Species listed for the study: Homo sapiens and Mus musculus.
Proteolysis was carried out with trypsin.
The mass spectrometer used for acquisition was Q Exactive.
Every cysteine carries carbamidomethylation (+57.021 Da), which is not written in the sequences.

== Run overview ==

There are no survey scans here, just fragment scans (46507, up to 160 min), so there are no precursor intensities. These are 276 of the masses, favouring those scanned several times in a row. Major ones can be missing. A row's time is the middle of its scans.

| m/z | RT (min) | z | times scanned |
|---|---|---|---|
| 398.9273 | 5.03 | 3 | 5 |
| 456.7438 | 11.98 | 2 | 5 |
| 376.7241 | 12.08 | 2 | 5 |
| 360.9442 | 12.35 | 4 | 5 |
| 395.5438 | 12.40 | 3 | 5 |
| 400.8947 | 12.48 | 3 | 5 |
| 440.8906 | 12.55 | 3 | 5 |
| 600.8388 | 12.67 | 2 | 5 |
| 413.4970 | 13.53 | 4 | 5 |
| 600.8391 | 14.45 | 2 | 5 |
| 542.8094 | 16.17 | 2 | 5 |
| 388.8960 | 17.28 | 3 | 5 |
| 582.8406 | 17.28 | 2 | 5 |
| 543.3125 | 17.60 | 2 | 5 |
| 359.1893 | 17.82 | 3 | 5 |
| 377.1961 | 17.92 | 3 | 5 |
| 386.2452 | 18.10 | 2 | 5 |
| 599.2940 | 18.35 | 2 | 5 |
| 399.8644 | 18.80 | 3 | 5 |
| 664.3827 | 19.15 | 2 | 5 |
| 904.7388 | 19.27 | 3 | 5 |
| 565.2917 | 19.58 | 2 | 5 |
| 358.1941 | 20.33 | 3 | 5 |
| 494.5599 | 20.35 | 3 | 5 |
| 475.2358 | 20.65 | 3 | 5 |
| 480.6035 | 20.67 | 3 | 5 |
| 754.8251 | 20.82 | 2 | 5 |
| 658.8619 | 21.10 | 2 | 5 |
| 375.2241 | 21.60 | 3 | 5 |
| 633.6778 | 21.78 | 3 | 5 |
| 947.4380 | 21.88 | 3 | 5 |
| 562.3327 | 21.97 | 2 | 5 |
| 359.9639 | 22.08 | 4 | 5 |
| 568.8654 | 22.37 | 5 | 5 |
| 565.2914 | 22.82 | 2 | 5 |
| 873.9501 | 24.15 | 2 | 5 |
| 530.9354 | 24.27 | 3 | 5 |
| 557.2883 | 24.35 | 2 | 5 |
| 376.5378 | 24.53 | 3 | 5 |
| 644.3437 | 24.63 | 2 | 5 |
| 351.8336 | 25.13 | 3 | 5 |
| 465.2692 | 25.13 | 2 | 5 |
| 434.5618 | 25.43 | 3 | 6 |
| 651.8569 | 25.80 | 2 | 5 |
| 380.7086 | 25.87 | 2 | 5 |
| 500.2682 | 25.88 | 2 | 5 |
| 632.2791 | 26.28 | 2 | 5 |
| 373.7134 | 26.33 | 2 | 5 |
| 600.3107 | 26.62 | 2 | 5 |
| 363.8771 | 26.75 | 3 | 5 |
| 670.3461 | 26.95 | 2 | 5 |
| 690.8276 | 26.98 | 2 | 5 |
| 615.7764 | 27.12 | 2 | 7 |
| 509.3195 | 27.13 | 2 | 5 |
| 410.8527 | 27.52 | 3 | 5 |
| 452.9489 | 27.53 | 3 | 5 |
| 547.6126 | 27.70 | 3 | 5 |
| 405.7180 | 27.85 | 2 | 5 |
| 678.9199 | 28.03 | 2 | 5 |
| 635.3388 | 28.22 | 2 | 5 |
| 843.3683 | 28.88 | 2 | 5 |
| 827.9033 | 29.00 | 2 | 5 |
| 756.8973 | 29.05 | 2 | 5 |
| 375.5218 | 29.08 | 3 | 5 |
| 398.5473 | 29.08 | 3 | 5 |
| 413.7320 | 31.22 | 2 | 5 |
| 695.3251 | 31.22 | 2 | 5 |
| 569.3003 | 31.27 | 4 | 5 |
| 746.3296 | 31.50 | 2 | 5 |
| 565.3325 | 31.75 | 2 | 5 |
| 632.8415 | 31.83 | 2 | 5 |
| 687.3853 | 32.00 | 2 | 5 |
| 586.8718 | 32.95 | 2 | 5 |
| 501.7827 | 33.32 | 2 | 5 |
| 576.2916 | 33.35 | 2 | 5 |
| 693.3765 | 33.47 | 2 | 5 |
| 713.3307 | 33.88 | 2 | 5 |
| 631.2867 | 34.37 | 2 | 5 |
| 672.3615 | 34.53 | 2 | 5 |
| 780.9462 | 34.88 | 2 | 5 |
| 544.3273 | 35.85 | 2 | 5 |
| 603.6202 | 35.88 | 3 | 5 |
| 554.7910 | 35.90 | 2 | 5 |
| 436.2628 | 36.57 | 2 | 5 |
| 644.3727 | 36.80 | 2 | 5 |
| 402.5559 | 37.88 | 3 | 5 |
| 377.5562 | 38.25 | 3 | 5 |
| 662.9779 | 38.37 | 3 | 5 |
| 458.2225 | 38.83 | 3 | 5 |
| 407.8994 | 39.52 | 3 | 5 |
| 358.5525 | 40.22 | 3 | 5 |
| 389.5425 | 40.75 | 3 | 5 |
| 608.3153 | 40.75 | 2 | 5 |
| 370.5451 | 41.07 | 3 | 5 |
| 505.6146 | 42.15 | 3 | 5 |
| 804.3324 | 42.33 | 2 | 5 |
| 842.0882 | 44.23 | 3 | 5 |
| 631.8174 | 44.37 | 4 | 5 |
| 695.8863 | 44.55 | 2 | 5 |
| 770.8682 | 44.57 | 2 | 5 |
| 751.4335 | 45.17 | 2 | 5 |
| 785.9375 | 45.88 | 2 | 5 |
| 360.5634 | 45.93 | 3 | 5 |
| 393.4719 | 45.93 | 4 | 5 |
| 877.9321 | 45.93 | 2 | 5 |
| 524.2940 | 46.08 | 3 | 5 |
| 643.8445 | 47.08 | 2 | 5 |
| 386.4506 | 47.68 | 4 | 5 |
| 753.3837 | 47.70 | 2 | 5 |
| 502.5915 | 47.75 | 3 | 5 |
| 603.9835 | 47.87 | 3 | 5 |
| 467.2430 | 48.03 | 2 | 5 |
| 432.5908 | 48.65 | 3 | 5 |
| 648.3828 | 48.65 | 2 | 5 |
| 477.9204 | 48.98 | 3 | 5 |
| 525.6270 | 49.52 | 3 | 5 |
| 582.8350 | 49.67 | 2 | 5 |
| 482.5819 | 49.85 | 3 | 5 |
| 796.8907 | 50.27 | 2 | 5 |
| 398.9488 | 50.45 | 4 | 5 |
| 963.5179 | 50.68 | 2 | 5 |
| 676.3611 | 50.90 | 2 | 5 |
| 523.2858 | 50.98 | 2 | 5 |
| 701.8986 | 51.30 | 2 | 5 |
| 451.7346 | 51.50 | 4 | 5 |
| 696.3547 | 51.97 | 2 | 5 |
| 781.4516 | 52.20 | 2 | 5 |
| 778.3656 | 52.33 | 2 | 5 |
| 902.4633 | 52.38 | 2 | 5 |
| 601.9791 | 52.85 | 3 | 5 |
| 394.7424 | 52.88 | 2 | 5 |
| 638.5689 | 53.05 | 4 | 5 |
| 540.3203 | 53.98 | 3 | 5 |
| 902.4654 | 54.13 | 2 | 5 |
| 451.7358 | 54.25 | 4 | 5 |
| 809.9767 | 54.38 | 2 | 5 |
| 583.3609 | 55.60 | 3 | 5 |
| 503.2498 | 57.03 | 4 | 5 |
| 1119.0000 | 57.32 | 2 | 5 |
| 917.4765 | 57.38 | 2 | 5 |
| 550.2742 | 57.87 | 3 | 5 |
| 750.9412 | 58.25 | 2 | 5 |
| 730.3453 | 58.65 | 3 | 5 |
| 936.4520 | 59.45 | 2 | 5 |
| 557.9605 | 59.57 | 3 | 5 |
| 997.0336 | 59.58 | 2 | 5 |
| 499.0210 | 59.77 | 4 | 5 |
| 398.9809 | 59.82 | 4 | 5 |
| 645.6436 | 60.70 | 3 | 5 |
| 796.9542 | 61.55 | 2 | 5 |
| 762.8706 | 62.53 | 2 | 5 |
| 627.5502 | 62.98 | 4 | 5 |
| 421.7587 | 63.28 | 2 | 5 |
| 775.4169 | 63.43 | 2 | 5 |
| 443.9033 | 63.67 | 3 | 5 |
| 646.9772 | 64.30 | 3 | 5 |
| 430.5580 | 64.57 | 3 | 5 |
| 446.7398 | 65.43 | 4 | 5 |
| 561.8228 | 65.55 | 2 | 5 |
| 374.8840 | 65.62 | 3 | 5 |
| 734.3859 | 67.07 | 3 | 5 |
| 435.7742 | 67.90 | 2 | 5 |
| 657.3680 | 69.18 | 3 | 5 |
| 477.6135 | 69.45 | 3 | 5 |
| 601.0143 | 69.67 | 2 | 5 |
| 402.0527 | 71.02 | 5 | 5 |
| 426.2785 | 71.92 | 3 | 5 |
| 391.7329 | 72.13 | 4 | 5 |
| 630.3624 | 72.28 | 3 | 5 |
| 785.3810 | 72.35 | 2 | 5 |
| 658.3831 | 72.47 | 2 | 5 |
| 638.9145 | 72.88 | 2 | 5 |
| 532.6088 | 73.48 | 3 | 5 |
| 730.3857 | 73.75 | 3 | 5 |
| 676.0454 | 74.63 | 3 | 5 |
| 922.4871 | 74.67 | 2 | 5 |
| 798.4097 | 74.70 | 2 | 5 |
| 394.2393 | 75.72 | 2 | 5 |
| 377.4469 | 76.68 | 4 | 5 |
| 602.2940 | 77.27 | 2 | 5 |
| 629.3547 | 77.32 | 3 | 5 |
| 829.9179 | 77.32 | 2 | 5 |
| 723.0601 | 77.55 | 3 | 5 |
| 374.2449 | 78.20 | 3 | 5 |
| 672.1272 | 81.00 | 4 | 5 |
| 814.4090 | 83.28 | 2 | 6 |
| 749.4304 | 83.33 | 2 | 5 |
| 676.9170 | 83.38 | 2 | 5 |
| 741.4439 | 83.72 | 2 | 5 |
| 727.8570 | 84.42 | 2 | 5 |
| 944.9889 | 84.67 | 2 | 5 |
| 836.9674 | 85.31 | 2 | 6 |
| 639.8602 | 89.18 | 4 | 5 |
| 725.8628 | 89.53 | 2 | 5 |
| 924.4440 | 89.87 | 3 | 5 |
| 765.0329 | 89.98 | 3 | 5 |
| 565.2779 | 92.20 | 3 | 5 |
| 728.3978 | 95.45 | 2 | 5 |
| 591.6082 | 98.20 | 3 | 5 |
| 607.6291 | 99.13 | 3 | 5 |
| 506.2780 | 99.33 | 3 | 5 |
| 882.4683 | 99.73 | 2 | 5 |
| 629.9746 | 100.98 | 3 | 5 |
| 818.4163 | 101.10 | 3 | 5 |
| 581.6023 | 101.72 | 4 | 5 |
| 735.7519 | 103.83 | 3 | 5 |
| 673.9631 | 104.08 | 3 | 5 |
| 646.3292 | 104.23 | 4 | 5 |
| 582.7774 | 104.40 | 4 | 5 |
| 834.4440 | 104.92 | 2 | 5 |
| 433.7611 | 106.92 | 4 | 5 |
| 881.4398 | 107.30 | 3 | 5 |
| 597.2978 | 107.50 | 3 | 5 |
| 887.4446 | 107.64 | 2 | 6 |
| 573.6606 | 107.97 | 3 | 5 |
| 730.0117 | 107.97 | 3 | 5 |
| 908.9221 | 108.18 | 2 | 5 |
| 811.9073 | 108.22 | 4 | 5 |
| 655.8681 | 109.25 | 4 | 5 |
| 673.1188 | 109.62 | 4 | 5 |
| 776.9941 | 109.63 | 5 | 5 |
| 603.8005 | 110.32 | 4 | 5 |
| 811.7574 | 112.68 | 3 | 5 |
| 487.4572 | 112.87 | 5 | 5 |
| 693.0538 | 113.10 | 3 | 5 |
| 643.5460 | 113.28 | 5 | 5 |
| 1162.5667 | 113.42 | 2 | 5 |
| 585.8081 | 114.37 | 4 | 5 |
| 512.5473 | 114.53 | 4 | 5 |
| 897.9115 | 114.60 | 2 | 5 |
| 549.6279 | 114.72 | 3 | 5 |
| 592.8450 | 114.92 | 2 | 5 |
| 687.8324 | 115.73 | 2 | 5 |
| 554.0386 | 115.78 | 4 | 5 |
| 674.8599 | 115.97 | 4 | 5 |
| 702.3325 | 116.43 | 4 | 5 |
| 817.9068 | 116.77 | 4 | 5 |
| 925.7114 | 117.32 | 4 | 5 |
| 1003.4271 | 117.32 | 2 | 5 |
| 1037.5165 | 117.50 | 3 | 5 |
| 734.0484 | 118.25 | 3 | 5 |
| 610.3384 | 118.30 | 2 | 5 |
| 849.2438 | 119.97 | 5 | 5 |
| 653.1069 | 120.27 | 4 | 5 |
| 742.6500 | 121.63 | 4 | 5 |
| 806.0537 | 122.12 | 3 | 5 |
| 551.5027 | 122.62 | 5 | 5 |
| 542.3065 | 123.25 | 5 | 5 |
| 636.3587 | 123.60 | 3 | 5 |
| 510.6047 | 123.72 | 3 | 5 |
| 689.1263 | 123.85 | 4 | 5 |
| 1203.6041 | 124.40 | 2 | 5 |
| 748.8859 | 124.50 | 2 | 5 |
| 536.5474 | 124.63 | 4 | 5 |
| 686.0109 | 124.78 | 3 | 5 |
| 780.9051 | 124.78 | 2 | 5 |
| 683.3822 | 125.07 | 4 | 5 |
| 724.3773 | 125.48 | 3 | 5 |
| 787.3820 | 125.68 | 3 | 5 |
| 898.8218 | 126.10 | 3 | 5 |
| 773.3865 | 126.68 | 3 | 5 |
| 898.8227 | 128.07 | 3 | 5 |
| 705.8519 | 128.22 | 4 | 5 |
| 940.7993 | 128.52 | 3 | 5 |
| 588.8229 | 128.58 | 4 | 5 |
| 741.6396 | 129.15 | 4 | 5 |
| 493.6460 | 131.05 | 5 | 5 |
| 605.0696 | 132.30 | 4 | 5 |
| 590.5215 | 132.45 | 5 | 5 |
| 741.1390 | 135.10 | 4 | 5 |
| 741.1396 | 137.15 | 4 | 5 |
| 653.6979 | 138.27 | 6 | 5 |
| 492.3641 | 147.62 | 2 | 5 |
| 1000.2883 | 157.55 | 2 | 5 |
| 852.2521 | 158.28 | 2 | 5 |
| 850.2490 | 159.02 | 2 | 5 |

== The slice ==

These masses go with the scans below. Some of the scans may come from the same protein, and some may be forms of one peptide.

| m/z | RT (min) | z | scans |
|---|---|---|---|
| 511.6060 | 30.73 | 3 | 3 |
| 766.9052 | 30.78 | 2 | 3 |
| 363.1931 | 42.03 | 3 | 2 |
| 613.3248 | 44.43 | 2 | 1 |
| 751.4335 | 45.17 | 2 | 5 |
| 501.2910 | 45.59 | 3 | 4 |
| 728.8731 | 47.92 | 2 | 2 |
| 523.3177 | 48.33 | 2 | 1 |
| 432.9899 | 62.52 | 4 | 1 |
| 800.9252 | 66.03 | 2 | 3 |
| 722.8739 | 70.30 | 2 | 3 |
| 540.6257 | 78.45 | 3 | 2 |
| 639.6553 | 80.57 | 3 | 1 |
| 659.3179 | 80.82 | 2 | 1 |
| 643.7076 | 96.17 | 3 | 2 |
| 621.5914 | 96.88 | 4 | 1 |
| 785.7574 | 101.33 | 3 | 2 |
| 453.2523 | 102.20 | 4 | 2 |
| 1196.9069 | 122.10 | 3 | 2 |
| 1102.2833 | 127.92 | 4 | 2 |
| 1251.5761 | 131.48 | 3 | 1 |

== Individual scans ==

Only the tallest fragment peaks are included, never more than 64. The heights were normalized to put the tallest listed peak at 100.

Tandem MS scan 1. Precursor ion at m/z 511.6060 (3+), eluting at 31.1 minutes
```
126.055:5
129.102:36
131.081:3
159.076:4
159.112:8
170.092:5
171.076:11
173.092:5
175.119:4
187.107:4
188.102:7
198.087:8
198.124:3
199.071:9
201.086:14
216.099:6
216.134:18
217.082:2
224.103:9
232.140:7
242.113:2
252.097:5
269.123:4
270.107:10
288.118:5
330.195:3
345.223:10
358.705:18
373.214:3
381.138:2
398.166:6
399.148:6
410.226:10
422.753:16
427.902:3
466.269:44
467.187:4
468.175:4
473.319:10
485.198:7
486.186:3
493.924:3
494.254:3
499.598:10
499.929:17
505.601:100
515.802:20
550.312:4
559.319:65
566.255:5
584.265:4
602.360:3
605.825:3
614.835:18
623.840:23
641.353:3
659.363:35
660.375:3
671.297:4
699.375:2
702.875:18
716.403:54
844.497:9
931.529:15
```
Proposed sequence: QSAESVSKGGEKLGR, 99%
Annotated peaks: internal-SA-CO at 131.081 | internal-SA at 159.076 | internal-SV-CO at 159.112 | internal-AE-CO at 173.092 | y1 at 175.119 | internal-SV at 187.107 | a2 at 188.102 | b2-H2O at 198.087 | internal-SK-H2O at 198.124 | b2-NH3 at 199.071 | internal-AE at 201.086 | b2 at 216.099 | internal-SK at 216.134 | internal-ES at 217.082 | y2 at 232.140 | b3-H2O at 269.123 | b3-NH3 at 270.107 | internal-SAE at 288.118 | y6 2+ at 330.195 | y3 at 345.223 | y7 2+ at 358.705 | b4-H2O at 398.166 | b4-NH3 at 399.148 | y8 2+ at 422.753 | y9 2+ at 466.269 | y4 at 473.319 | b5-H2O at 485.198 | b5-NH3 at 486.186 | parent-H2O 3+ at 505.601 | y10 2+ at 515.802 | y11-H2O 2+ at 550.312 | y11 2+ at 559.319 | b6-H2O at 584.265 | y5 at 602.360 | y12-H2O 2+ at 614.835 | y12 2+ at 623.840 | y13 2+ at 659.363 | b7-H2O at 671.297 | y7-NH3 at 699.375 | y14 2+ at 702.875 | y7 at 716.403 | y8 at 844.497 | y9 at 931.529

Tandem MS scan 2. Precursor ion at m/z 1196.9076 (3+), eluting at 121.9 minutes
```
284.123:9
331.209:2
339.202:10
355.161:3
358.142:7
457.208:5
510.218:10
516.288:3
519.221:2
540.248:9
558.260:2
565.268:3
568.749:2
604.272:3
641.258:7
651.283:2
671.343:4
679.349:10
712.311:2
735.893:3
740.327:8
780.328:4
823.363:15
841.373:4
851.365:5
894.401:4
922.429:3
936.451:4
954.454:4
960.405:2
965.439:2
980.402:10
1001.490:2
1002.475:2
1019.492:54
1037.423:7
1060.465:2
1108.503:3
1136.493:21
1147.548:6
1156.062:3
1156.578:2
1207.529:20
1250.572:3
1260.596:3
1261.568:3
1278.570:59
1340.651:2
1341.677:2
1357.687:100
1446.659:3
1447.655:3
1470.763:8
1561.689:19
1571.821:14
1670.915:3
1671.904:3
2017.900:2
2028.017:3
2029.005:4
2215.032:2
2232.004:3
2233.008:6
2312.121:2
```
Proposed sequence: HQQEQEAEGVAAPADPEMVTLPLQPSSTMGQVGR, 99%
Annotated peaks: internal-PAD at 284.123 | y3 at 331.209 | internal-PLQ at 339.202 | internal-APAD at 355.161 | internal-PEM at 358.142 | internal-PEMV at 457.208 | b9-H2O 2+ at 510.218 | y5 at 516.288 | b9 2+ at 519.221 | internal-PEMVT at 558.260 | y11-H2O 2+ at 565.268 | b10 2+ at 568.749 | b11 2+ at 604.272 | internal-PADPEM at 641.258 | b5 at 651.283 | internal-PEMVTL at 671.343 | y13 2+ at 679.349 | y14 2+ at 735.893 | b6 at 780.328 | a7 at 823.363 | b7 at 851.365 | b17 2+ at 894.401 | y9 at 922.429 | b8 at 980.402 | y10-H2O at 1001.490 | y10-NH3 at 1002.475 | y10 at 1019.492 | b9 at 1037.423 | a10 at 1108.503 | b10 at 1136.493 | y11 at 1147.548 | y22 2+ at 1156.062 | b11 at 1207.529 | a12 at 1250.572 | b12 at 1278.570 | y13-NH3 at 1340.651 | y13 at 1357.687 | b14 at 1446.659 | b14 iso1 at 1447.655 | y14 at 1470.763 | b15 at 1561.689 | y15 at 1571.821 | y16 at 1670.915 | b19 at 2017.900 | y19 at 2028.017 | y19 iso1 at 2029.005 | b21 at 2232.004 | b21 iso1 at 2233.008

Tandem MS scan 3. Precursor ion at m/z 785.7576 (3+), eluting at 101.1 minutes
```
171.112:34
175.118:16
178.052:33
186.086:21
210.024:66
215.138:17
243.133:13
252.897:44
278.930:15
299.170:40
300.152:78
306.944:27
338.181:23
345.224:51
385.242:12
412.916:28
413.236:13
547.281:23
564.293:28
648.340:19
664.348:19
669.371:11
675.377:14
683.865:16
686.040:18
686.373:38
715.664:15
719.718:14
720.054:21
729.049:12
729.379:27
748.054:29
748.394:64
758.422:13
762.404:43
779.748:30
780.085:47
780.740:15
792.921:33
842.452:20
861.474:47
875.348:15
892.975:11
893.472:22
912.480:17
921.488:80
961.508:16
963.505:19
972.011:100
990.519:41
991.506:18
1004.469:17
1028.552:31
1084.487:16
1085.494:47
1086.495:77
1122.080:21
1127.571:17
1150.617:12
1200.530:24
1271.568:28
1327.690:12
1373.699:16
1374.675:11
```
Proposed sequence: LGELTGTVKESLHEVSKSDLGR, 99%
Annotated peaks: b2 at 171.112 | y1 at 175.118 | internal-LT at 215.138 | internal-EL at 243.133 | b3 at 300.152 | internal-SLH at 338.181 | y3 at 345.224 | a4 at 385.242 | b4 at 413.236 | y5 at 547.281 | y10 2+ at 564.293 | y12 2+ at 664.348 | y6 at 675.377 | y19 3+ at 686.040 | y19 3+ iso1 at 686.373 | y20 3+ at 729.049 | y20 3+ iso1 at 729.379 | y21 3+ at 748.054 | y21 3+ iso1 at 748.394 | y7 at 762.404 | parent-H2O 3+ at 779.748 | parent-NH3 3+ at 780.085 | y14 2+ at 792.921 | y15 2+ at 842.452 | y8 at 861.474 | y16 2+ at 892.975 | y16 2+ iso1 at 893.472 | y17-H2O 2+ at 912.480 | y17 2+ at 921.488 | y18-NH3 2+ at 963.505 | y18 2+ at 972.011 | y9 at 990.519 | b10 at 1028.552 | y10 at 1127.571 | y12 at 1327.690

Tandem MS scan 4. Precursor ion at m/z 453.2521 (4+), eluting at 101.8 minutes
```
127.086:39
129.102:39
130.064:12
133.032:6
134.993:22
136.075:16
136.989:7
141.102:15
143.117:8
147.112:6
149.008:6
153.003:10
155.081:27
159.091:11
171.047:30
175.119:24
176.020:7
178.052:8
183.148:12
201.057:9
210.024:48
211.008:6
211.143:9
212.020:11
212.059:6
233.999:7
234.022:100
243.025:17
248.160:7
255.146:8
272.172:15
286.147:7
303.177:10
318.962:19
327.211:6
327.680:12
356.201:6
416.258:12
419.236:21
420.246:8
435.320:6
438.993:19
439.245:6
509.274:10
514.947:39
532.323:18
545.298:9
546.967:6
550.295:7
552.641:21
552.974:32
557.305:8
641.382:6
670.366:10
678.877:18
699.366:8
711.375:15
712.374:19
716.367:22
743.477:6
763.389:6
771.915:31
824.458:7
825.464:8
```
Proposed sequence: GPIWLRGWKGNELQR, 99%
Annotated peaks: a2 at 127.086 | b2 at 155.081 | imm. W at 159.091 | y1 at 175.119 | y2-NH3 at 286.147 | y2 at 303.177 | internal-LRG at 327.211 | y3 at 416.258 | y14 4+ at 438.993 | y14 4+ iso1 at 439.245 | y12 3+ at 514.947 | y4 at 545.298 | y13 3+ at 552.641 | y13 3+ iso1 at 552.974 | y11-NH3 2+ at 670.366 | y11 2+ at 678.877 | y6 at 716.367 | y12 2+ at 771.915

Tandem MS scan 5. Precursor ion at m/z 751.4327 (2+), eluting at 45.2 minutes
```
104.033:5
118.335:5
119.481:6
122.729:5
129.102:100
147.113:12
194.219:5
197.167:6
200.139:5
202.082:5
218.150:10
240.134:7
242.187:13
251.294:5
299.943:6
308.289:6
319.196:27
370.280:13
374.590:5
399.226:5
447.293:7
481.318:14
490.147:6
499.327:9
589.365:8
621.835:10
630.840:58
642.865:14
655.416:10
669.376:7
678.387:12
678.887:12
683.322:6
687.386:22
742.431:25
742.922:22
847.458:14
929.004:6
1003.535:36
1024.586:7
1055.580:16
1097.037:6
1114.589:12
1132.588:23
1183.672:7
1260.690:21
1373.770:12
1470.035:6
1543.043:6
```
Proposed sequence: KIKEGVEEAAKTAK, 99%
Annotated peaks: y1-H2O at 129.102 | y1 at 147.113 | y2-H2O at 200.139 | y2 at 218.150 | b2 at 242.187 | y3 at 319.196 | b3 at 370.280 | y4 at 447.293 | b4-H2O at 481.318 | b4 at 499.327 | y6 at 589.365 | y12-H2O 2+ at 621.835 | y12 2+ at 630.840 | b12 2+ at 642.865 | b6 at 655.416 | b13-H2O 2+ at 669.376 | b13 2+ at 678.387 | b13 2+ iso1 at 678.887 | y13 2+ at 687.386 | parent-H2O 2+ at 742.431 | parent-NH3 2+ at 742.922 | y8 at 847.458 | y10 at 1003.535 | b10 at 1055.580 | y11-H2O at 1114.589 | y11 at 1132.588 | b11 at 1183.672 | y12 at 1260.690 | y13 at 1373.770

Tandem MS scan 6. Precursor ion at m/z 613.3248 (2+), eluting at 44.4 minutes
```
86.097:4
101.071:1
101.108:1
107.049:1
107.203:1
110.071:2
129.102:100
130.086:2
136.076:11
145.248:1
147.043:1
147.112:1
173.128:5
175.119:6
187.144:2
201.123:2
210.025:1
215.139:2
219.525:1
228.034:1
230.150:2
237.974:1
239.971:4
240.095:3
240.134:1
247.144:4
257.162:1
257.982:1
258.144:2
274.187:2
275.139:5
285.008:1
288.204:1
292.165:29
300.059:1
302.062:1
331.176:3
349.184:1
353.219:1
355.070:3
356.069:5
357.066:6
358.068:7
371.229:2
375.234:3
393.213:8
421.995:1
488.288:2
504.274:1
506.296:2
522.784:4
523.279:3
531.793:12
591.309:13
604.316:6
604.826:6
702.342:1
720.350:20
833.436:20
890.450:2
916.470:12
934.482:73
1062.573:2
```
Proposed sequence: YKTIESETVR, 99%
Annotated peaks: imm. L/I at 86.097 | imm. K at 101.108 | imm. Y at 136.076 | internal-TV-CO at 173.128 | y1 at 175.119 | internal-TI-CO at 187.144 | internal-TV at 201.123 | internal-TI at 215.139 | internal-KT at 230.150 | y2-NH3 at 257.162 | y2 at 274.187 | b2-NH3 at 275.139 | b2 at 292.165 | y3 at 375.234 | b3 at 393.213 | b4-H2O at 488.288 | y4 at 504.274 | b4 at 506.296 | y9-H2O 2+ at 522.784 | y9-NH3 2+ at 523.279 | y9 2+ at 531.793 | y5 at 591.309 | parent-H2O 2+ at 604.316 | y6-H2O at 702.342 | y6 at 720.350 | y7 at 833.436 | y8-H2O at 916.470 | y8 at 934.482 | y9 at 1062.573

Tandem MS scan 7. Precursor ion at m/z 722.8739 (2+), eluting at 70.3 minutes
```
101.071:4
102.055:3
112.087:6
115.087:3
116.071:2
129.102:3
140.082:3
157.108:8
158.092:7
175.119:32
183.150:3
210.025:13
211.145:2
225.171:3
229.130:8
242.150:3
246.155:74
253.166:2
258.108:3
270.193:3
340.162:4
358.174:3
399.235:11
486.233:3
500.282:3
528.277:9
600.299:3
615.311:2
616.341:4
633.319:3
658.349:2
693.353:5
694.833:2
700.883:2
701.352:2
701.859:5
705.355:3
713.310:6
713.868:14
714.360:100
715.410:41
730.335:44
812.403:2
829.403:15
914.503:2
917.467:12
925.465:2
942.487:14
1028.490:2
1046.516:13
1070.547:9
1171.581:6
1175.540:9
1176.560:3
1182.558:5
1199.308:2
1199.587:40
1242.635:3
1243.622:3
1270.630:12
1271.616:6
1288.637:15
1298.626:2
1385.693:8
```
Proposed sequence: RLEESDVLQEAR, 99%
Annotated peaks: imm. Q at 101.071 | imm. E at 102.055 | imm. R-NH3 at 112.087 | y1-H2O at 157.108 | y1-NH3 at 158.092 | y1 at 175.119 | y2-NH3 at 229.130 | internal-LQ at 242.150 | y2 at 246.155 | b2-NH3 at 253.166 | internal-QE at 258.108 | b2 at 270.193 | y3-NH3 at 358.174 | b3 at 399.235 | y4-NH3 at 486.233 | a4 at 500.282 | b4 at 528.277 | b10 2+ at 600.299 | b5 at 615.311 | y5 at 616.341 | b6-NH3 at 713.310 | parent-H2O 2+ at 713.868 | parent-NH3 2+ at 714.360 | y6 at 715.410 | b6 at 730.335 | b7 at 829.403 | y8 at 917.467 | b8-NH3 at 925.465 | b8 at 942.487 | y9-H2O at 1028.490 | y9 at 1046.516 | b9 at 1070.547 | b10-NH3 at 1182.558 | b10 at 1199.587 | a11 at 1242.635 | b11 at 1270.630 | y11-NH3 at 1271.616 | y11 at 1288.637

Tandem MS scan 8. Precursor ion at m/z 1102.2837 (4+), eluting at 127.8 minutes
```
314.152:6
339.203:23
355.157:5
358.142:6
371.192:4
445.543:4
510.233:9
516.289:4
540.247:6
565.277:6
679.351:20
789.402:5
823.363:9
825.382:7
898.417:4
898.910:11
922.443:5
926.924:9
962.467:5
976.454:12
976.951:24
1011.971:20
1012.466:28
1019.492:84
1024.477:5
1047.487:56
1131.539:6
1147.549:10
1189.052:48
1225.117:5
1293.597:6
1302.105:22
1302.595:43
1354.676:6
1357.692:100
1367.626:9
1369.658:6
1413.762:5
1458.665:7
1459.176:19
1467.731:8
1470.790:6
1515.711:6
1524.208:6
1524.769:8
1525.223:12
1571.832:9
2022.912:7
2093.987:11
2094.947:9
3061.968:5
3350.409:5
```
Proposed sequence: SYVFYRHQQEQEAEGVAAPADPEMVTLPLQPSSTMGQVGR isolated at M+2, 90%
Annotated peaks: internal-PLQ at 339.203 | internal-PEM at 358.142 | y5 at 516.289 | y11-H2O 2+ at 565.277 | y13 2+ at 679.351 | b22 3+ at 825.382 | b14 2+ at 898.417 | b14 2+ iso1 at 898.910 | y9 at 922.443 | b15 2+ at 926.924 | b16 2+ at 976.454 | b16 2+ iso1 at 976.951 | b17 2+ at 1011.971 | b17 2+ iso1 at 1012.466 | y10 at 1019.492 | b18 2+ at 1047.487 | b20 2+ at 1131.539 | y11 at 1147.549 | b21 2+ at 1189.052 | b23-NH3 2+ at 1293.597 | b23 2+ at 1302.105 | y13 at 1357.692 | b24 2+ at 1367.626 | y27 2+ at 1369.658 | b26-H2O 2+ at 1458.665 | b26-NH3 2+ at 1459.176 | y14 at 1470.790 | b27-NH3 2+ at 1515.711 | b27 2+ at 1524.208 | y30-H2O 2+ at 1524.769 | y30-NH3 2+ at 1525.223 | y15 at 1571.832 | b17 at 2022.912 | b18 at 2093.987

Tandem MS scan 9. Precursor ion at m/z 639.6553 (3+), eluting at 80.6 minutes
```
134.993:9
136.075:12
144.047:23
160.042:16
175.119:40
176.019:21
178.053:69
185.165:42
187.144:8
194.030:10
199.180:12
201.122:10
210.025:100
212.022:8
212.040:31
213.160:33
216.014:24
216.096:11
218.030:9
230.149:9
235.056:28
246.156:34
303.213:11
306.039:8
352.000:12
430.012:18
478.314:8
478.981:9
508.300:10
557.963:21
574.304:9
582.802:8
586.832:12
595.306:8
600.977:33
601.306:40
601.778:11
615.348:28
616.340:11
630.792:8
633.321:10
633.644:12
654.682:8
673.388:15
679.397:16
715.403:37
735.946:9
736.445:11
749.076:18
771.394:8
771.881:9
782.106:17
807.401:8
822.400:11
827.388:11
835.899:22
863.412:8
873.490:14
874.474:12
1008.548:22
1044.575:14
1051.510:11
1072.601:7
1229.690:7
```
Proposed sequence: DEARRLEESDVLQEAR isolated at M+1, 80%
Annotated peaks: y1 at 175.119 | y2 at 246.156 | y14 3+ at 557.963 | y15 3+ at 600.977 | y15 3+ iso1 at 601.306 | y5 at 616.340 | parent-H2O 3+ at 633.321 | parent-NH3 3+ at 633.644 | y6 at 715.403 | b14-NH3 2+ at 827.388 | b14 2+ at 835.899

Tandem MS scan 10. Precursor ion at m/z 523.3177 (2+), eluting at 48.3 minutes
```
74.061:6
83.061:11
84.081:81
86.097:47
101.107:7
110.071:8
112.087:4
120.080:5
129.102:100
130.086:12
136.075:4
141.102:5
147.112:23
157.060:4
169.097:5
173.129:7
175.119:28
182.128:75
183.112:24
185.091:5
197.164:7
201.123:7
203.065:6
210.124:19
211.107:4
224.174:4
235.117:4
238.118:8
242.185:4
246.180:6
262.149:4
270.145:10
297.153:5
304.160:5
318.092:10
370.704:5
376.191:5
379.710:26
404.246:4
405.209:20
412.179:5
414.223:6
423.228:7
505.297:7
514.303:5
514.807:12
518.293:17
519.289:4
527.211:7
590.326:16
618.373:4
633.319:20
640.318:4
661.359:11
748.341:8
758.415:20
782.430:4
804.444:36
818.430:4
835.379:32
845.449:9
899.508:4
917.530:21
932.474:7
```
Proposed sequence: KLGELTGTVK, 99%
Annotated peaks: imm. T at 74.061 | imm. K-NH3 at 84.081 | imm. L/I at 86.097 | a1 at 101.107 | y1-H2O at 129.102 | y1-NH3 at 130.086 | y1 at 147.112 | b2-H2O at 224.174 | b2 at 242.185 | y2 at 246.180 | y4 at 404.246 | y5 at 505.297 | parent-H2O 2+ at 514.303 | parent-NH3 2+ at 514.807 | y6 at 618.373 | b8-H2O at 782.430 | y8 at 804.444 | b9 at 899.508 | y9 at 917.530
Further peaks fit a co-eluting peptide: LSSPATLNSR [z=2] - y1 at 175.119 | b2 at 201.123 | y2 at 262.149 | y3 at 376.191 | y5 at 590.326 | y6 at 661.359 | y7 at 758.415 | y8 at 845.449 | y9 at 932.474

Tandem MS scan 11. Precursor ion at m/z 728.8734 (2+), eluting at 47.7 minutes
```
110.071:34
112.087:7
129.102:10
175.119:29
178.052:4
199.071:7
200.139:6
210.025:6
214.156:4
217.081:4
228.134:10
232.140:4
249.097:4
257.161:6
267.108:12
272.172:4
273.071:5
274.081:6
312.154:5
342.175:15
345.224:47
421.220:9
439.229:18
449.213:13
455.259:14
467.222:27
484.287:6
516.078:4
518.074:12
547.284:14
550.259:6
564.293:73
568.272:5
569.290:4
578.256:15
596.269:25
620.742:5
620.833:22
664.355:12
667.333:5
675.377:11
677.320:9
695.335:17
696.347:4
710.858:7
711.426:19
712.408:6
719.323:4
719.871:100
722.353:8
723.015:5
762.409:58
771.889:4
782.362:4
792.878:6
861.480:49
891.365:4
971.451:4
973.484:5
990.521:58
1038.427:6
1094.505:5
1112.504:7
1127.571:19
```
Against scan 3, the neutral mass is about 898.52 Da lighter. Recurring here: that scan's y5, y6, y7, y8, y9, y10, y10 2+ and y12 2+.
Proposed sequence: ESLHEVSKSDLGR, 99%
Annotated peaks: imm. H at 110.071 | imm. R-NH3 at 112.087 | y1 at 175.119 | b2-H2O at 199.071 | b2 at 217.081 | y2 at 232.140 | internal-HE-H2O at 249.097 | internal-HE at 267.108 | b3-H2O at 312.154 | y3 at 345.224 | a4 at 439.229 | b4-H2O at 449.213 | b4 at 467.222 | y5 at 547.284 | y10 2+ at 564.293 | a5 at 568.272 | b5-H2O at 578.256 | b5 at 596.269 | y11 2+ at 620.833 | y12 2+ at 664.355 | y6 at 675.377 | b6-H2O at 677.320 | b6 at 695.335 | parent-H2O 2+ at 719.871 | y7 at 762.409 | b7 at 782.362 | y8 at 861.480 | y9-NH3 at 973.484 | y9 at 990.521 | b10-H2O at 1094.505 | y10 at 1127.571

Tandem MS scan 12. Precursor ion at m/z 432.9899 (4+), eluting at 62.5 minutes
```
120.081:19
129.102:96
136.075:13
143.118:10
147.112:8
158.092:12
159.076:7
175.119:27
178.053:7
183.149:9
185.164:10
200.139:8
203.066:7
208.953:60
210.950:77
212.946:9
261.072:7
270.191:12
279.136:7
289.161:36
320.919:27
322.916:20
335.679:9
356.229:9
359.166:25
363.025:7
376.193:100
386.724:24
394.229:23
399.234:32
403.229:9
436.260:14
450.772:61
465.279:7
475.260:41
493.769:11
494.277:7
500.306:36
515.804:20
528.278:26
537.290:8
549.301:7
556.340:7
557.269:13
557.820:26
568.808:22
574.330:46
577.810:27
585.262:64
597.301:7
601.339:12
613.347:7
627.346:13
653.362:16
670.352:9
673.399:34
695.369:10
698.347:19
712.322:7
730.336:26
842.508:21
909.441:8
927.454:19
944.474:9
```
Relative to scan 7, this peptide measures about 284.20 Da heavier. Recurring here: that scan's b2, b3, b4 and b6.
Proposed sequence: RLEESDVLQEARRK, 99%
Annotated peaks: y1-H2O at 129.102 | y1 at 147.112 | b2 at 270.191 | y6 2+ at 394.229 | b3 at 399.234 | y7 2+ at 450.772 | y8 2+ at 500.306 | b4 at 528.278 | y9-NH3 2+ at 549.301 | y9 2+ at 557.820 | b5-H2O at 597.301 | y10 2+ at 601.339 | b6-H2O at 712.322 | b6 at 730.336
Further peaks fit a co-eluting peptide: SDRPELTGAKVVVSGGR [z=4] - y1 at 175.119 | b2 at 203.066 | y3 at 289.161 | b3 at 359.166 | y4 at 376.193 | y5 at 475.260 | y6 at 574.330 | b5 at 585.262 | y7 at 673.399 | b6 at 698.347 | b9 at 927.454

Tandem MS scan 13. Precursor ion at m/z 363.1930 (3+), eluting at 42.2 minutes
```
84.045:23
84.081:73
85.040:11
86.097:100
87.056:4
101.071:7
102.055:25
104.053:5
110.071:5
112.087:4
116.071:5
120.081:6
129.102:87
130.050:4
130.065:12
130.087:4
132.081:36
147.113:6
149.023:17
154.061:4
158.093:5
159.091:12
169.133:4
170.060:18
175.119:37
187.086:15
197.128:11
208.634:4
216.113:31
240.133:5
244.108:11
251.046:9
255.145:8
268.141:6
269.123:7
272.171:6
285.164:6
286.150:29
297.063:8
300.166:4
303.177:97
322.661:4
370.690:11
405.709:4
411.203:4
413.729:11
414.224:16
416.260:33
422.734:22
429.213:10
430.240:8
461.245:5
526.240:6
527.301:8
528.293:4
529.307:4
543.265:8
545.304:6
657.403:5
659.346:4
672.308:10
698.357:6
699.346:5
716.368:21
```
Relative to scan 4, the neutral mass is about 722.42 Da lighter. Recurring here: scan 4's y1, y2, y3, y4 and y6.
Proposed sequence: GWKGNELQR, 99%
Annotated peaks: imm. E-H2O at 84.045 | imm. K-NH3 at 84.081 | imm. L/I at 86.097 | imm. N at 87.056 | imm. Q at 101.071 | imm. E at 102.055 | imm. R-NH3 at 112.087 | y1-NH3 at 158.093 | imm. W at 159.091 | y1 at 175.119 | y3 2+ at 208.634 | a2 at 216.113 | b2 at 244.108 | y2-H2O at 285.164 | y2-NH3 at 286.150 | internal-KGN at 300.166 | y2 at 303.177 | y7-H2O 2+ at 413.729 | y7-NH3 2+ at 414.224 | y3 at 416.260 | y7 2+ at 422.734 | b5-NH3 at 526.240 | b5 at 543.265 | y4 at 545.304 | y5 at 659.346 | b6 at 672.308 | y6-H2O at 698.357 | y6-NH3 at 699.346 | y6 at 716.368

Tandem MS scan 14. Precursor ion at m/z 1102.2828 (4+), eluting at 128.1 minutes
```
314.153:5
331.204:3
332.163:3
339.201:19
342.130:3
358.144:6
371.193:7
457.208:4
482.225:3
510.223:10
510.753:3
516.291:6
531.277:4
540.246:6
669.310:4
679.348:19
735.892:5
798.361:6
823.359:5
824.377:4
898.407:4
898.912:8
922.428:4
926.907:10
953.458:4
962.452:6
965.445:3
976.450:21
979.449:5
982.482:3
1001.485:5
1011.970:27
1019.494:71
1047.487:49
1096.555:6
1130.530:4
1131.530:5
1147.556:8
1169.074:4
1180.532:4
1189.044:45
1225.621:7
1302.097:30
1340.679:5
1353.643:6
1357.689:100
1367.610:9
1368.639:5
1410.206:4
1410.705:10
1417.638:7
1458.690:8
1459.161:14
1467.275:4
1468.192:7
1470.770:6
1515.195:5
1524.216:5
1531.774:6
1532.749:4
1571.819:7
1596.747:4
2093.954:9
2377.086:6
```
Proposed sequence: SYVFYRHQQEQEAEGVAAPADPEMVTLPLQPSSTMGQVGR isolated at M+2, 90%
Annotated peaks: y3 at 331.204 | b3-H2O at 332.163 | internal-PLQ at 339.201 | internal-DPE at 342.130 | internal-PEM at 358.144 | internal-PEMV at 457.208 | internal-PADPE at 510.223 | y5 at 516.291 | y13 2+ at 679.348 | y14 2+ at 735.892 | b12 2+ at 798.361 | b14 2+ at 898.407 | b14 2+ iso1 at 898.912 | y9 at 922.428 | b15 2+ at 926.907 | b7 at 953.458 | b16 2+ at 976.450 | y10-H2O at 1001.485 | b17 2+ at 1011.970 | y10 at 1019.494 | b18 2+ at 1047.487 | y11-NH3 at 1130.530 | b20 2+ at 1131.530 | y11 at 1147.556 | b21-NH3 2+ at 1180.532 | b21 2+ at 1189.044 | b23 2+ at 1302.097 | y13-NH3 at 1340.679 | y13 at 1357.689 | b24 2+ at 1367.610 | b26-NH3 2+ at 1459.161 | y14 at 1470.770 | b27-H2O 2+ at 1515.195 | b27 2+ at 1524.216 | y15 at 1571.819 | b18 at 2093.954 | b21 at 2377.086

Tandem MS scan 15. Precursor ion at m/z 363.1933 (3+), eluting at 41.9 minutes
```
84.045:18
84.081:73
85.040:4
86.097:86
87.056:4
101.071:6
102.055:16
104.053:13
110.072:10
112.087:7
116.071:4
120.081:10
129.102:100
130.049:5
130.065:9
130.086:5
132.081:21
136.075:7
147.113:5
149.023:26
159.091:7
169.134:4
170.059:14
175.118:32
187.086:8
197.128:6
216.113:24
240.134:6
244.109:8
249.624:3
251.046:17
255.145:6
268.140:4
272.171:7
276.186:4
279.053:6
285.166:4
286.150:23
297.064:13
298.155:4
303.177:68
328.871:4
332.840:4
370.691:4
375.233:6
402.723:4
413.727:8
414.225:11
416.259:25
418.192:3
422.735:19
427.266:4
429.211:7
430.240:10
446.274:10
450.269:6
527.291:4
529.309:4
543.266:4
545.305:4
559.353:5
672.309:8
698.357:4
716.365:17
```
Same precursor as scan 13 and at about the same time. The peaks in common include that scan's b5, b6, y1, y2, y3, y4, y6 and y7 2+.
Proposed sequence: GWKGNELQR, 99%
Annotated peaks: imm. E-H2O at 84.045 | imm. K-NH3 at 84.081 | imm. L/I at 86.097 | imm. N at 87.056 | imm. Q at 101.071 | imm. E at 102.055 | imm. R-NH3 at 112.087 | imm. W at 159.091 | y1 at 175.118 | a2 at 216.113 | b2 at 244.109 | y2-H2O at 285.166 | y2-NH3 at 286.150 | y2 at 303.177 | y7-H2O 2+ at 413.727 | y7-NH3 2+ at 414.225 | y3 at 416.259 | y7 2+ at 422.735 | internal-KGNE at 429.211 | y4-H2O at 527.291 | b5 at 543.266 | y4 at 545.305 | b6 at 672.309 | y6-H2O at 698.357 | y6 at 716.365

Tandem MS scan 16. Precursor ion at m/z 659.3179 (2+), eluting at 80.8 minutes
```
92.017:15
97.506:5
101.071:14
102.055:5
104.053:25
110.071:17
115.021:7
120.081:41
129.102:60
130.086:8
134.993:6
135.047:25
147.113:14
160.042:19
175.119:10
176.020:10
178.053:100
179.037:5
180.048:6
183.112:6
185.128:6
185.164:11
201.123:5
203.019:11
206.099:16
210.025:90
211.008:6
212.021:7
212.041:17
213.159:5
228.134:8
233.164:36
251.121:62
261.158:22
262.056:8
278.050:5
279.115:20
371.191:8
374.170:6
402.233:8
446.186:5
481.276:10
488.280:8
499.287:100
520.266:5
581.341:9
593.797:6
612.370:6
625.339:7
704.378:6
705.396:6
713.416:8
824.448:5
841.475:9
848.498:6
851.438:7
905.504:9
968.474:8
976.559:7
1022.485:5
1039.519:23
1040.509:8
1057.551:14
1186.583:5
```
Proposed sequence: MFADDLHNLNK, 99%
Annotated peaks: imm. M at 104.053 | imm. H at 110.071 | imm. F at 120.081 | y1-H2O at 129.102 | y1-NH3 at 130.086 | y1 at 147.113 | a2 at 251.121 | y2 at 261.158 | b2 at 279.115 | y4 at 488.280 | y9 2+ at 520.266 | y10 2+ at 593.797 | y5 at 625.339 | y8 at 968.474 | y9-NH3 at 1022.485 | y9 at 1039.519 | y10 at 1186.583

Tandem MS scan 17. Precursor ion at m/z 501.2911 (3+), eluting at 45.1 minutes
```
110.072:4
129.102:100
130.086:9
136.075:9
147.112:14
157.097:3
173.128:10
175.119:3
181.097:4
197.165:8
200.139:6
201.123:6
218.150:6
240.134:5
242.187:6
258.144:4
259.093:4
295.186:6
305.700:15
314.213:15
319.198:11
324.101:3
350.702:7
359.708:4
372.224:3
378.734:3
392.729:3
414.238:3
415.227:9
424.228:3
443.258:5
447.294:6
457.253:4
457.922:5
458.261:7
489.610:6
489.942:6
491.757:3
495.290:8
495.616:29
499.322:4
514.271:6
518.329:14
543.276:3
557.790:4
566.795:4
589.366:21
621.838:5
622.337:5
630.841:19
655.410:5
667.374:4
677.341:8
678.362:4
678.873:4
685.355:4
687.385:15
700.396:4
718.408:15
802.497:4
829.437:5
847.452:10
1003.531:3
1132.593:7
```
The same neutral mass as scan 5, at another charge and at about the same time. Recurring here: that scan's y3, y4, y6, y8, y10, y11, y12 2+ and y13 2+.
Proposed sequence: KIKEGVEEAAKTAK, 99%
Annotated peaks: y1-H2O at 129.102 | y1-NH3 at 130.086 | y1 at 147.112 | internal-GV at 157.097 | y2-H2O at 200.139 | y2-NH3 at 201.123 | y2 at 218.150 | internal-KE-H2O at 240.134 | b2 at 242.187 | internal-KE at 258.144 | internal-EE at 259.093 | y6 2+ at 295.186 | y3 at 319.198 | y7-H2O 2+ at 350.702 | y7 2+ at 359.708 | internal-AAKT at 372.224 | b7 2+ at 392.729 | y8-H2O 2+ at 415.227 | y8 2+ at 424.228 | y4 at 447.294 | b8 2+ at 457.253 | parent-H2O 3+ at 495.290 | parent-NH3 3+ at 495.616 | b4 at 499.322 | y5 at 518.329 | y11-H2O 2+ at 557.790 | y11 2+ at 566.795 | y6 at 589.366 | y12-H2O 2+ at 621.838 | y12-NH3 2+ at 622.337 | y12 2+ at 630.841 | b6 at 655.410 | y13-NH3 2+ at 678.873 | y13 2+ at 687.385 | y7-H2O at 700.396 | y7 at 718.408 | y8-H2O at 829.437 | y8 at 847.452 | y10 at 1003.531 | y11 at 1132.593

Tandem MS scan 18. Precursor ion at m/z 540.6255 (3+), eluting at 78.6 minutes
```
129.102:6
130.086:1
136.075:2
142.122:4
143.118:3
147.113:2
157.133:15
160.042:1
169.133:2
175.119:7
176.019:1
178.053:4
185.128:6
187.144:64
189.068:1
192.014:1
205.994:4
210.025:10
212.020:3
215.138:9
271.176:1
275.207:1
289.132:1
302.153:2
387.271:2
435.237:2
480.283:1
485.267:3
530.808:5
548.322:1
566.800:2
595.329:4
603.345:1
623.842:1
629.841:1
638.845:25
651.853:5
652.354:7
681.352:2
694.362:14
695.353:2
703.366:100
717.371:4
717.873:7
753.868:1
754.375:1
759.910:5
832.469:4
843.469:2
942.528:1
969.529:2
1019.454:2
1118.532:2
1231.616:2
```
Proposed sequence: TIESETVRTSEVLR, 99%
Annotated peaks: y1 at 175.119 | a2 at 187.144 | b2 at 215.138 | y2-NH3 at 271.176 | y3 at 387.271 | y8 2+ at 480.283 | y9 2+ at 530.808 | y10 2+ at 595.329 | y5 at 603.345 | y11-H2O 2+ at 629.841 | y11 2+ at 638.845 | y12-H2O 2+ at 694.362 | y12 2+ at 703.366 | y13 2+ at 759.910 | y7-NH3 at 843.469 | y8-NH3 at 942.528

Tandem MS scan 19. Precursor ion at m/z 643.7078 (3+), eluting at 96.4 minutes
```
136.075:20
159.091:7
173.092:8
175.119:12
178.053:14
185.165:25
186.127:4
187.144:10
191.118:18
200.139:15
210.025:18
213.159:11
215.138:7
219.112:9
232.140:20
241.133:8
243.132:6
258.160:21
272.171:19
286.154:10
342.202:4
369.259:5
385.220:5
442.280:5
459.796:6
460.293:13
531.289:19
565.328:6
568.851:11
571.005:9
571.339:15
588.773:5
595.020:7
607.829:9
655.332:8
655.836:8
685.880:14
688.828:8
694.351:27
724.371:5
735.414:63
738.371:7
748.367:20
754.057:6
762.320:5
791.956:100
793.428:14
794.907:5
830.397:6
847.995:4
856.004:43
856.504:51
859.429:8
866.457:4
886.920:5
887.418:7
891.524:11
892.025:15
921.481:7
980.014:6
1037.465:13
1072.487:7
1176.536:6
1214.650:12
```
Proposed sequence: not identified

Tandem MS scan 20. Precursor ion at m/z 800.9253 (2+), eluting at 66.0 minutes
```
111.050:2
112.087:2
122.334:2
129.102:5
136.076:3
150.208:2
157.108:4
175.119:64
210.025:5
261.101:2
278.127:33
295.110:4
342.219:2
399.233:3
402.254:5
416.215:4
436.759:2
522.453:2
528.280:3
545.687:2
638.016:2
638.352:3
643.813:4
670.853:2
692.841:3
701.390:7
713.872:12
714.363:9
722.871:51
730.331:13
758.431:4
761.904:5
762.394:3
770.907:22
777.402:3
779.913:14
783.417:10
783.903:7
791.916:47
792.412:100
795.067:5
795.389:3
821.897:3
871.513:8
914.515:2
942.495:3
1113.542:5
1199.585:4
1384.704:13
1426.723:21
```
Compared with scan 12, this peptide measures about 128.09 Da lighter. Shared peaks include scan 12's b3, b4 and b6.
Proposed sequence: RLEESDVLQEARR, 99%
Annotated peaks: imm. R-NH3 at 112.087 | y1-H2O at 157.108 | y1 at 175.119 | b3 at 399.233 | y3 at 402.254 | b4 at 528.280 | b12 2+ at 713.872 | y12-NH3 2+ at 714.363 | y12 2+ at 722.871 | b6 at 730.331 | parent-H2O 2+ at 791.916 | parent-NH3 2+ at 792.412 | y7 at 871.513 | b8 at 942.495 | b10 at 1199.585 | b12 at 1426.723

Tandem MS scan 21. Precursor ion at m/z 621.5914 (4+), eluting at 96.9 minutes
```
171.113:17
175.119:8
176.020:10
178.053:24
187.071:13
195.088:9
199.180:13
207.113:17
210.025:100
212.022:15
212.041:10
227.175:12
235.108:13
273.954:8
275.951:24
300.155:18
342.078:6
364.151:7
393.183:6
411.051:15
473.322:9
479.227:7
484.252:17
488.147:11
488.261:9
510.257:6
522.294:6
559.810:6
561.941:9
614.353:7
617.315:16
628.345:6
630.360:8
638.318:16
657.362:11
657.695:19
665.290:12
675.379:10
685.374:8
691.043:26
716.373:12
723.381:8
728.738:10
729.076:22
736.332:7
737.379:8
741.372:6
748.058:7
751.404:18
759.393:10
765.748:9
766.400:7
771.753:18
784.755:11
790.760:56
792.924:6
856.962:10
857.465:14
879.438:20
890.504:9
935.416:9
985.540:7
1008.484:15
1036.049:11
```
Relative to scan 3, this peptide measures about 128.09 Da heavier. Recurring here: that scan's b2 and b3. Shifted by that mass, divided by the ion's charge: scan 3's y3 to 473.322 (y4 here), y5 to 675.379 (y6 here), y7 to 890.504 (y8 here), y10 2+ to 628.345 (y11 2+ here), y14 2+ to 856.962 (y15 2+ here).
Proposed sequence: LGELTGTVKESLHEVSKSDLGRK, 99%
Annotated peaks: b2 at 171.113 | b3 at 300.155 | y4 at 473.322 | y10 2+ at 559.810 | y11 2+ at 628.345 | y18 3+ at 657.362 | y18 3+ iso1 at 657.695 | y6 at 675.379 | y19 3+ at 691.043 | y20 3+ at 728.738 | y20 3+ iso1 at 729.076 | y21 3+ at 771.753 | y22 3+ at 790.760 | y14 2+ at 792.924 | y15 2+ at 856.962 | y15 2+ iso1 at 857.465 | y8 at 890.504 | y18 2+ at 985.540

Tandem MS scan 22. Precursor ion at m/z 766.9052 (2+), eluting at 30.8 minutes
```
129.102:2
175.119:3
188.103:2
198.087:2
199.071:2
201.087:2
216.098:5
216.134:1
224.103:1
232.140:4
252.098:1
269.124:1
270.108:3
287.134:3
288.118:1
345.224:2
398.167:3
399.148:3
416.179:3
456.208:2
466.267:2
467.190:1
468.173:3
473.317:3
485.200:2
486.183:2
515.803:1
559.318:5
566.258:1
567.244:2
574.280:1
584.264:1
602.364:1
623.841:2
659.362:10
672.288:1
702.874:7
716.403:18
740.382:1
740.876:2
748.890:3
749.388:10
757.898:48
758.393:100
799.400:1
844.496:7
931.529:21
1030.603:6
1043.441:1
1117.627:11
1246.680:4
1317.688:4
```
The same neutral mass as scan 1, at another charge and at about the same time. Recurring here: that scan's y8, y9, y9 2+, y10 2+, y11 2+, y12 2+, y13 2+ and y14 2+.
Proposed sequence: QSAESVSKGGEKLGR, 99%
Annotated peaks: y1 at 175.119 | a2 at 188.103 | b2-H2O at 198.087 | b2-NH3 at 199.071 | internal-AE at 201.087 | b2 at 216.098 | internal-SK at 216.134 | y2 at 232.140 | b3-H2O at 269.124 | b3-NH3 at 270.108 | b3 at 287.134 | internal-SAE at 288.118 | y3 at 345.224 | b4-H2O at 398.167 | b4-NH3 at 399.148 | b4 at 416.179 | y9 2+ at 466.267 | y4 at 473.317 | b5-H2O at 485.200 | b5-NH3 at 486.183 | y10 2+ at 515.803 | y11 2+ at 559.318 | b6-H2O at 584.264 | y5 at 602.364 | y12 2+ at 623.841 | y13 2+ at 659.362 | b7-NH3 at 672.288 | y14 2+ at 702.874 | y7 at 716.403 | parent-H2O 2+ at 757.898 | parent-NH3 2+ at 758.393 | b8-H2O at 799.400 | y8 at 844.496 | y9 at 931.529 | y10 at 1030.603 | y11 at 1117.627 | y12 at 1246.680

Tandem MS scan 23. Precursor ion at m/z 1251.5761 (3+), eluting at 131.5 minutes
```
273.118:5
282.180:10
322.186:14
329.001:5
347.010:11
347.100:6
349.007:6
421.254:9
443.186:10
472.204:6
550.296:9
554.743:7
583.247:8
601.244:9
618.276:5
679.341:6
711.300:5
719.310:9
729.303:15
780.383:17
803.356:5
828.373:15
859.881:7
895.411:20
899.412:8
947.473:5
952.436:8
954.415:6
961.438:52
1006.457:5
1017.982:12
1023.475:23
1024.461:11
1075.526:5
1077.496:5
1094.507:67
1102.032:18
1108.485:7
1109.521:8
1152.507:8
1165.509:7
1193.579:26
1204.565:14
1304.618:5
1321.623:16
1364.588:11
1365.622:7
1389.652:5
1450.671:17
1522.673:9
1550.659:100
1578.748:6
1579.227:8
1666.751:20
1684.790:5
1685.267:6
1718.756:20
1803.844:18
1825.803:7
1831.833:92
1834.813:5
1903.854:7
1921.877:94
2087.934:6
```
Proposed sequence: [+42.0106]-ASGQGPGPPRQECGEPALPSASEEQVAQDTEEVFR, 99%
Annotated peaks: internal-SGQ at 273.118 | internal-PAL at 282.180 | y2 at 322.186 | internal-ECG at 347.100 | y3 at 421.254 | b5 at 443.186 | internal-PSASE at 472.204 | y4 at 550.296 | internal-PSASEE at 601.244 | y5 at 679.341 | y6 at 780.383 | b17 2+ at 859.881 | y7 at 895.411 | b10 at 947.473 | y17-H2O 2+ at 952.436 | y17 2+ at 961.438 | y8-NH3 at 1006.457 | y18 2+ at 1017.982 | y8 at 1023.475 | b11 at 1075.526 | y9-NH3 at 1077.496 | y9 at 1094.507 | y20 2+ at 1102.032 | y10 at 1193.579 | b12 at 1204.565 | y11-NH3 at 1304.618 | y11 at 1321.623 | b13 at 1364.588 | b27 2+ at 1365.622 | y12 at 1450.671 | a15 at 1522.673 | b15 at 1550.659 | y14 at 1666.751 | b17 at 1718.756 | a18 at 1803.844 | b18 at 1831.833 | y17-H2O at 1903.854 | y17 at 1921.877

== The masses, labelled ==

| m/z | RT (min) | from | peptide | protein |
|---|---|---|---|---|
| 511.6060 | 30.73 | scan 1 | QSAESVSKGGEKLGR | TIMM44 |
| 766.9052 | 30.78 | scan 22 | QSAESVSKGGEKLGR | TIMM44 |
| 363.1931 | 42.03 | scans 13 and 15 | GWKGNELQR | MRPL51 |
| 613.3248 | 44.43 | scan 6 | YKTIESETVR | TIMM44 |
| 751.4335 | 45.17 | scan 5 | KIKEGVEEAAKTAK | TIMM44 |
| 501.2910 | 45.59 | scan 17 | KIKEGVEEAAKTAK | TIMM44 |
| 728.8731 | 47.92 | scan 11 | ESLHEVSKSDLGR | TIMM44 |
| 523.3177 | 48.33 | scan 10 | KLGELTGTVK | TIMM44 |
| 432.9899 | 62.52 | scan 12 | RLEESDVLQEARRK | TIMM44 |
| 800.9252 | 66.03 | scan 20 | RLEESDVLQEARR | TIMM44 |
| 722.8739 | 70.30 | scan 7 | RLEESDVLQEAR | TIMM44 |
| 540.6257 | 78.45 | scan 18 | TIESETVRTSEVLR | TIMM44 |
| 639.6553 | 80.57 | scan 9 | DEARRLEESDVLQEAR isolated at M+1 (uncertain) | TIMM44, if the peptide is right |
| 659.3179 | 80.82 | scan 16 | MFADDLHNLNK | MRPL51 |
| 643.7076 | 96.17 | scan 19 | not assigned | - |
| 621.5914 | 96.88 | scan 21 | LGELTGTVKESLHEVSKSDLGRK | TIMM44 |
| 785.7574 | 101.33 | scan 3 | LGELTGTVKESLHEVSKSDLGR | TIMM44 |
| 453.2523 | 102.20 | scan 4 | GPIWLRGWKGNELQR | MRPL51 |
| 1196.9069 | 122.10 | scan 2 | HQQEQEAEGVAAPADPEMVTLPLQPSSTMGQVGR | BAK1 |
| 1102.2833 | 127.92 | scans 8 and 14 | SYVFYRHQQEQEAEGVAAPADPEMVTLPLQPSSTMGQVGR isolated at M+2 | BAK1 |
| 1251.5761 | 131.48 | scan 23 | [+42.0106]-ASGQGPGPPRQECGEPALPSASEEQVAQDTEEVFR | BAK1 |

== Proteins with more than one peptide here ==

- Scans 1, 3, 5, 6, 7, 10, 11, 12, 17, 18, 20, 21 and 22: 11 peptides of Mitochondrial import inner membrane translocase subunit TIM44 (TIMM44, O43615). These scans cover residues 90-119 and 121-172 of its 452 residues. Scan 9 may belong here too.
- Scans 2, 8, 14 and 23: 3 peptides of Bcl-2 homologous antagonist/killer (BAK1, Q16611). These scans cover residues 2-76 of its 211 residues.
- Scans 4, 13, 15 and 16: 3 peptides of Large ribosomal subunit protein mL51 (MRPL51, Q4U2R6). These scans cover residues 76-90 and 102-112 of its 128 residues.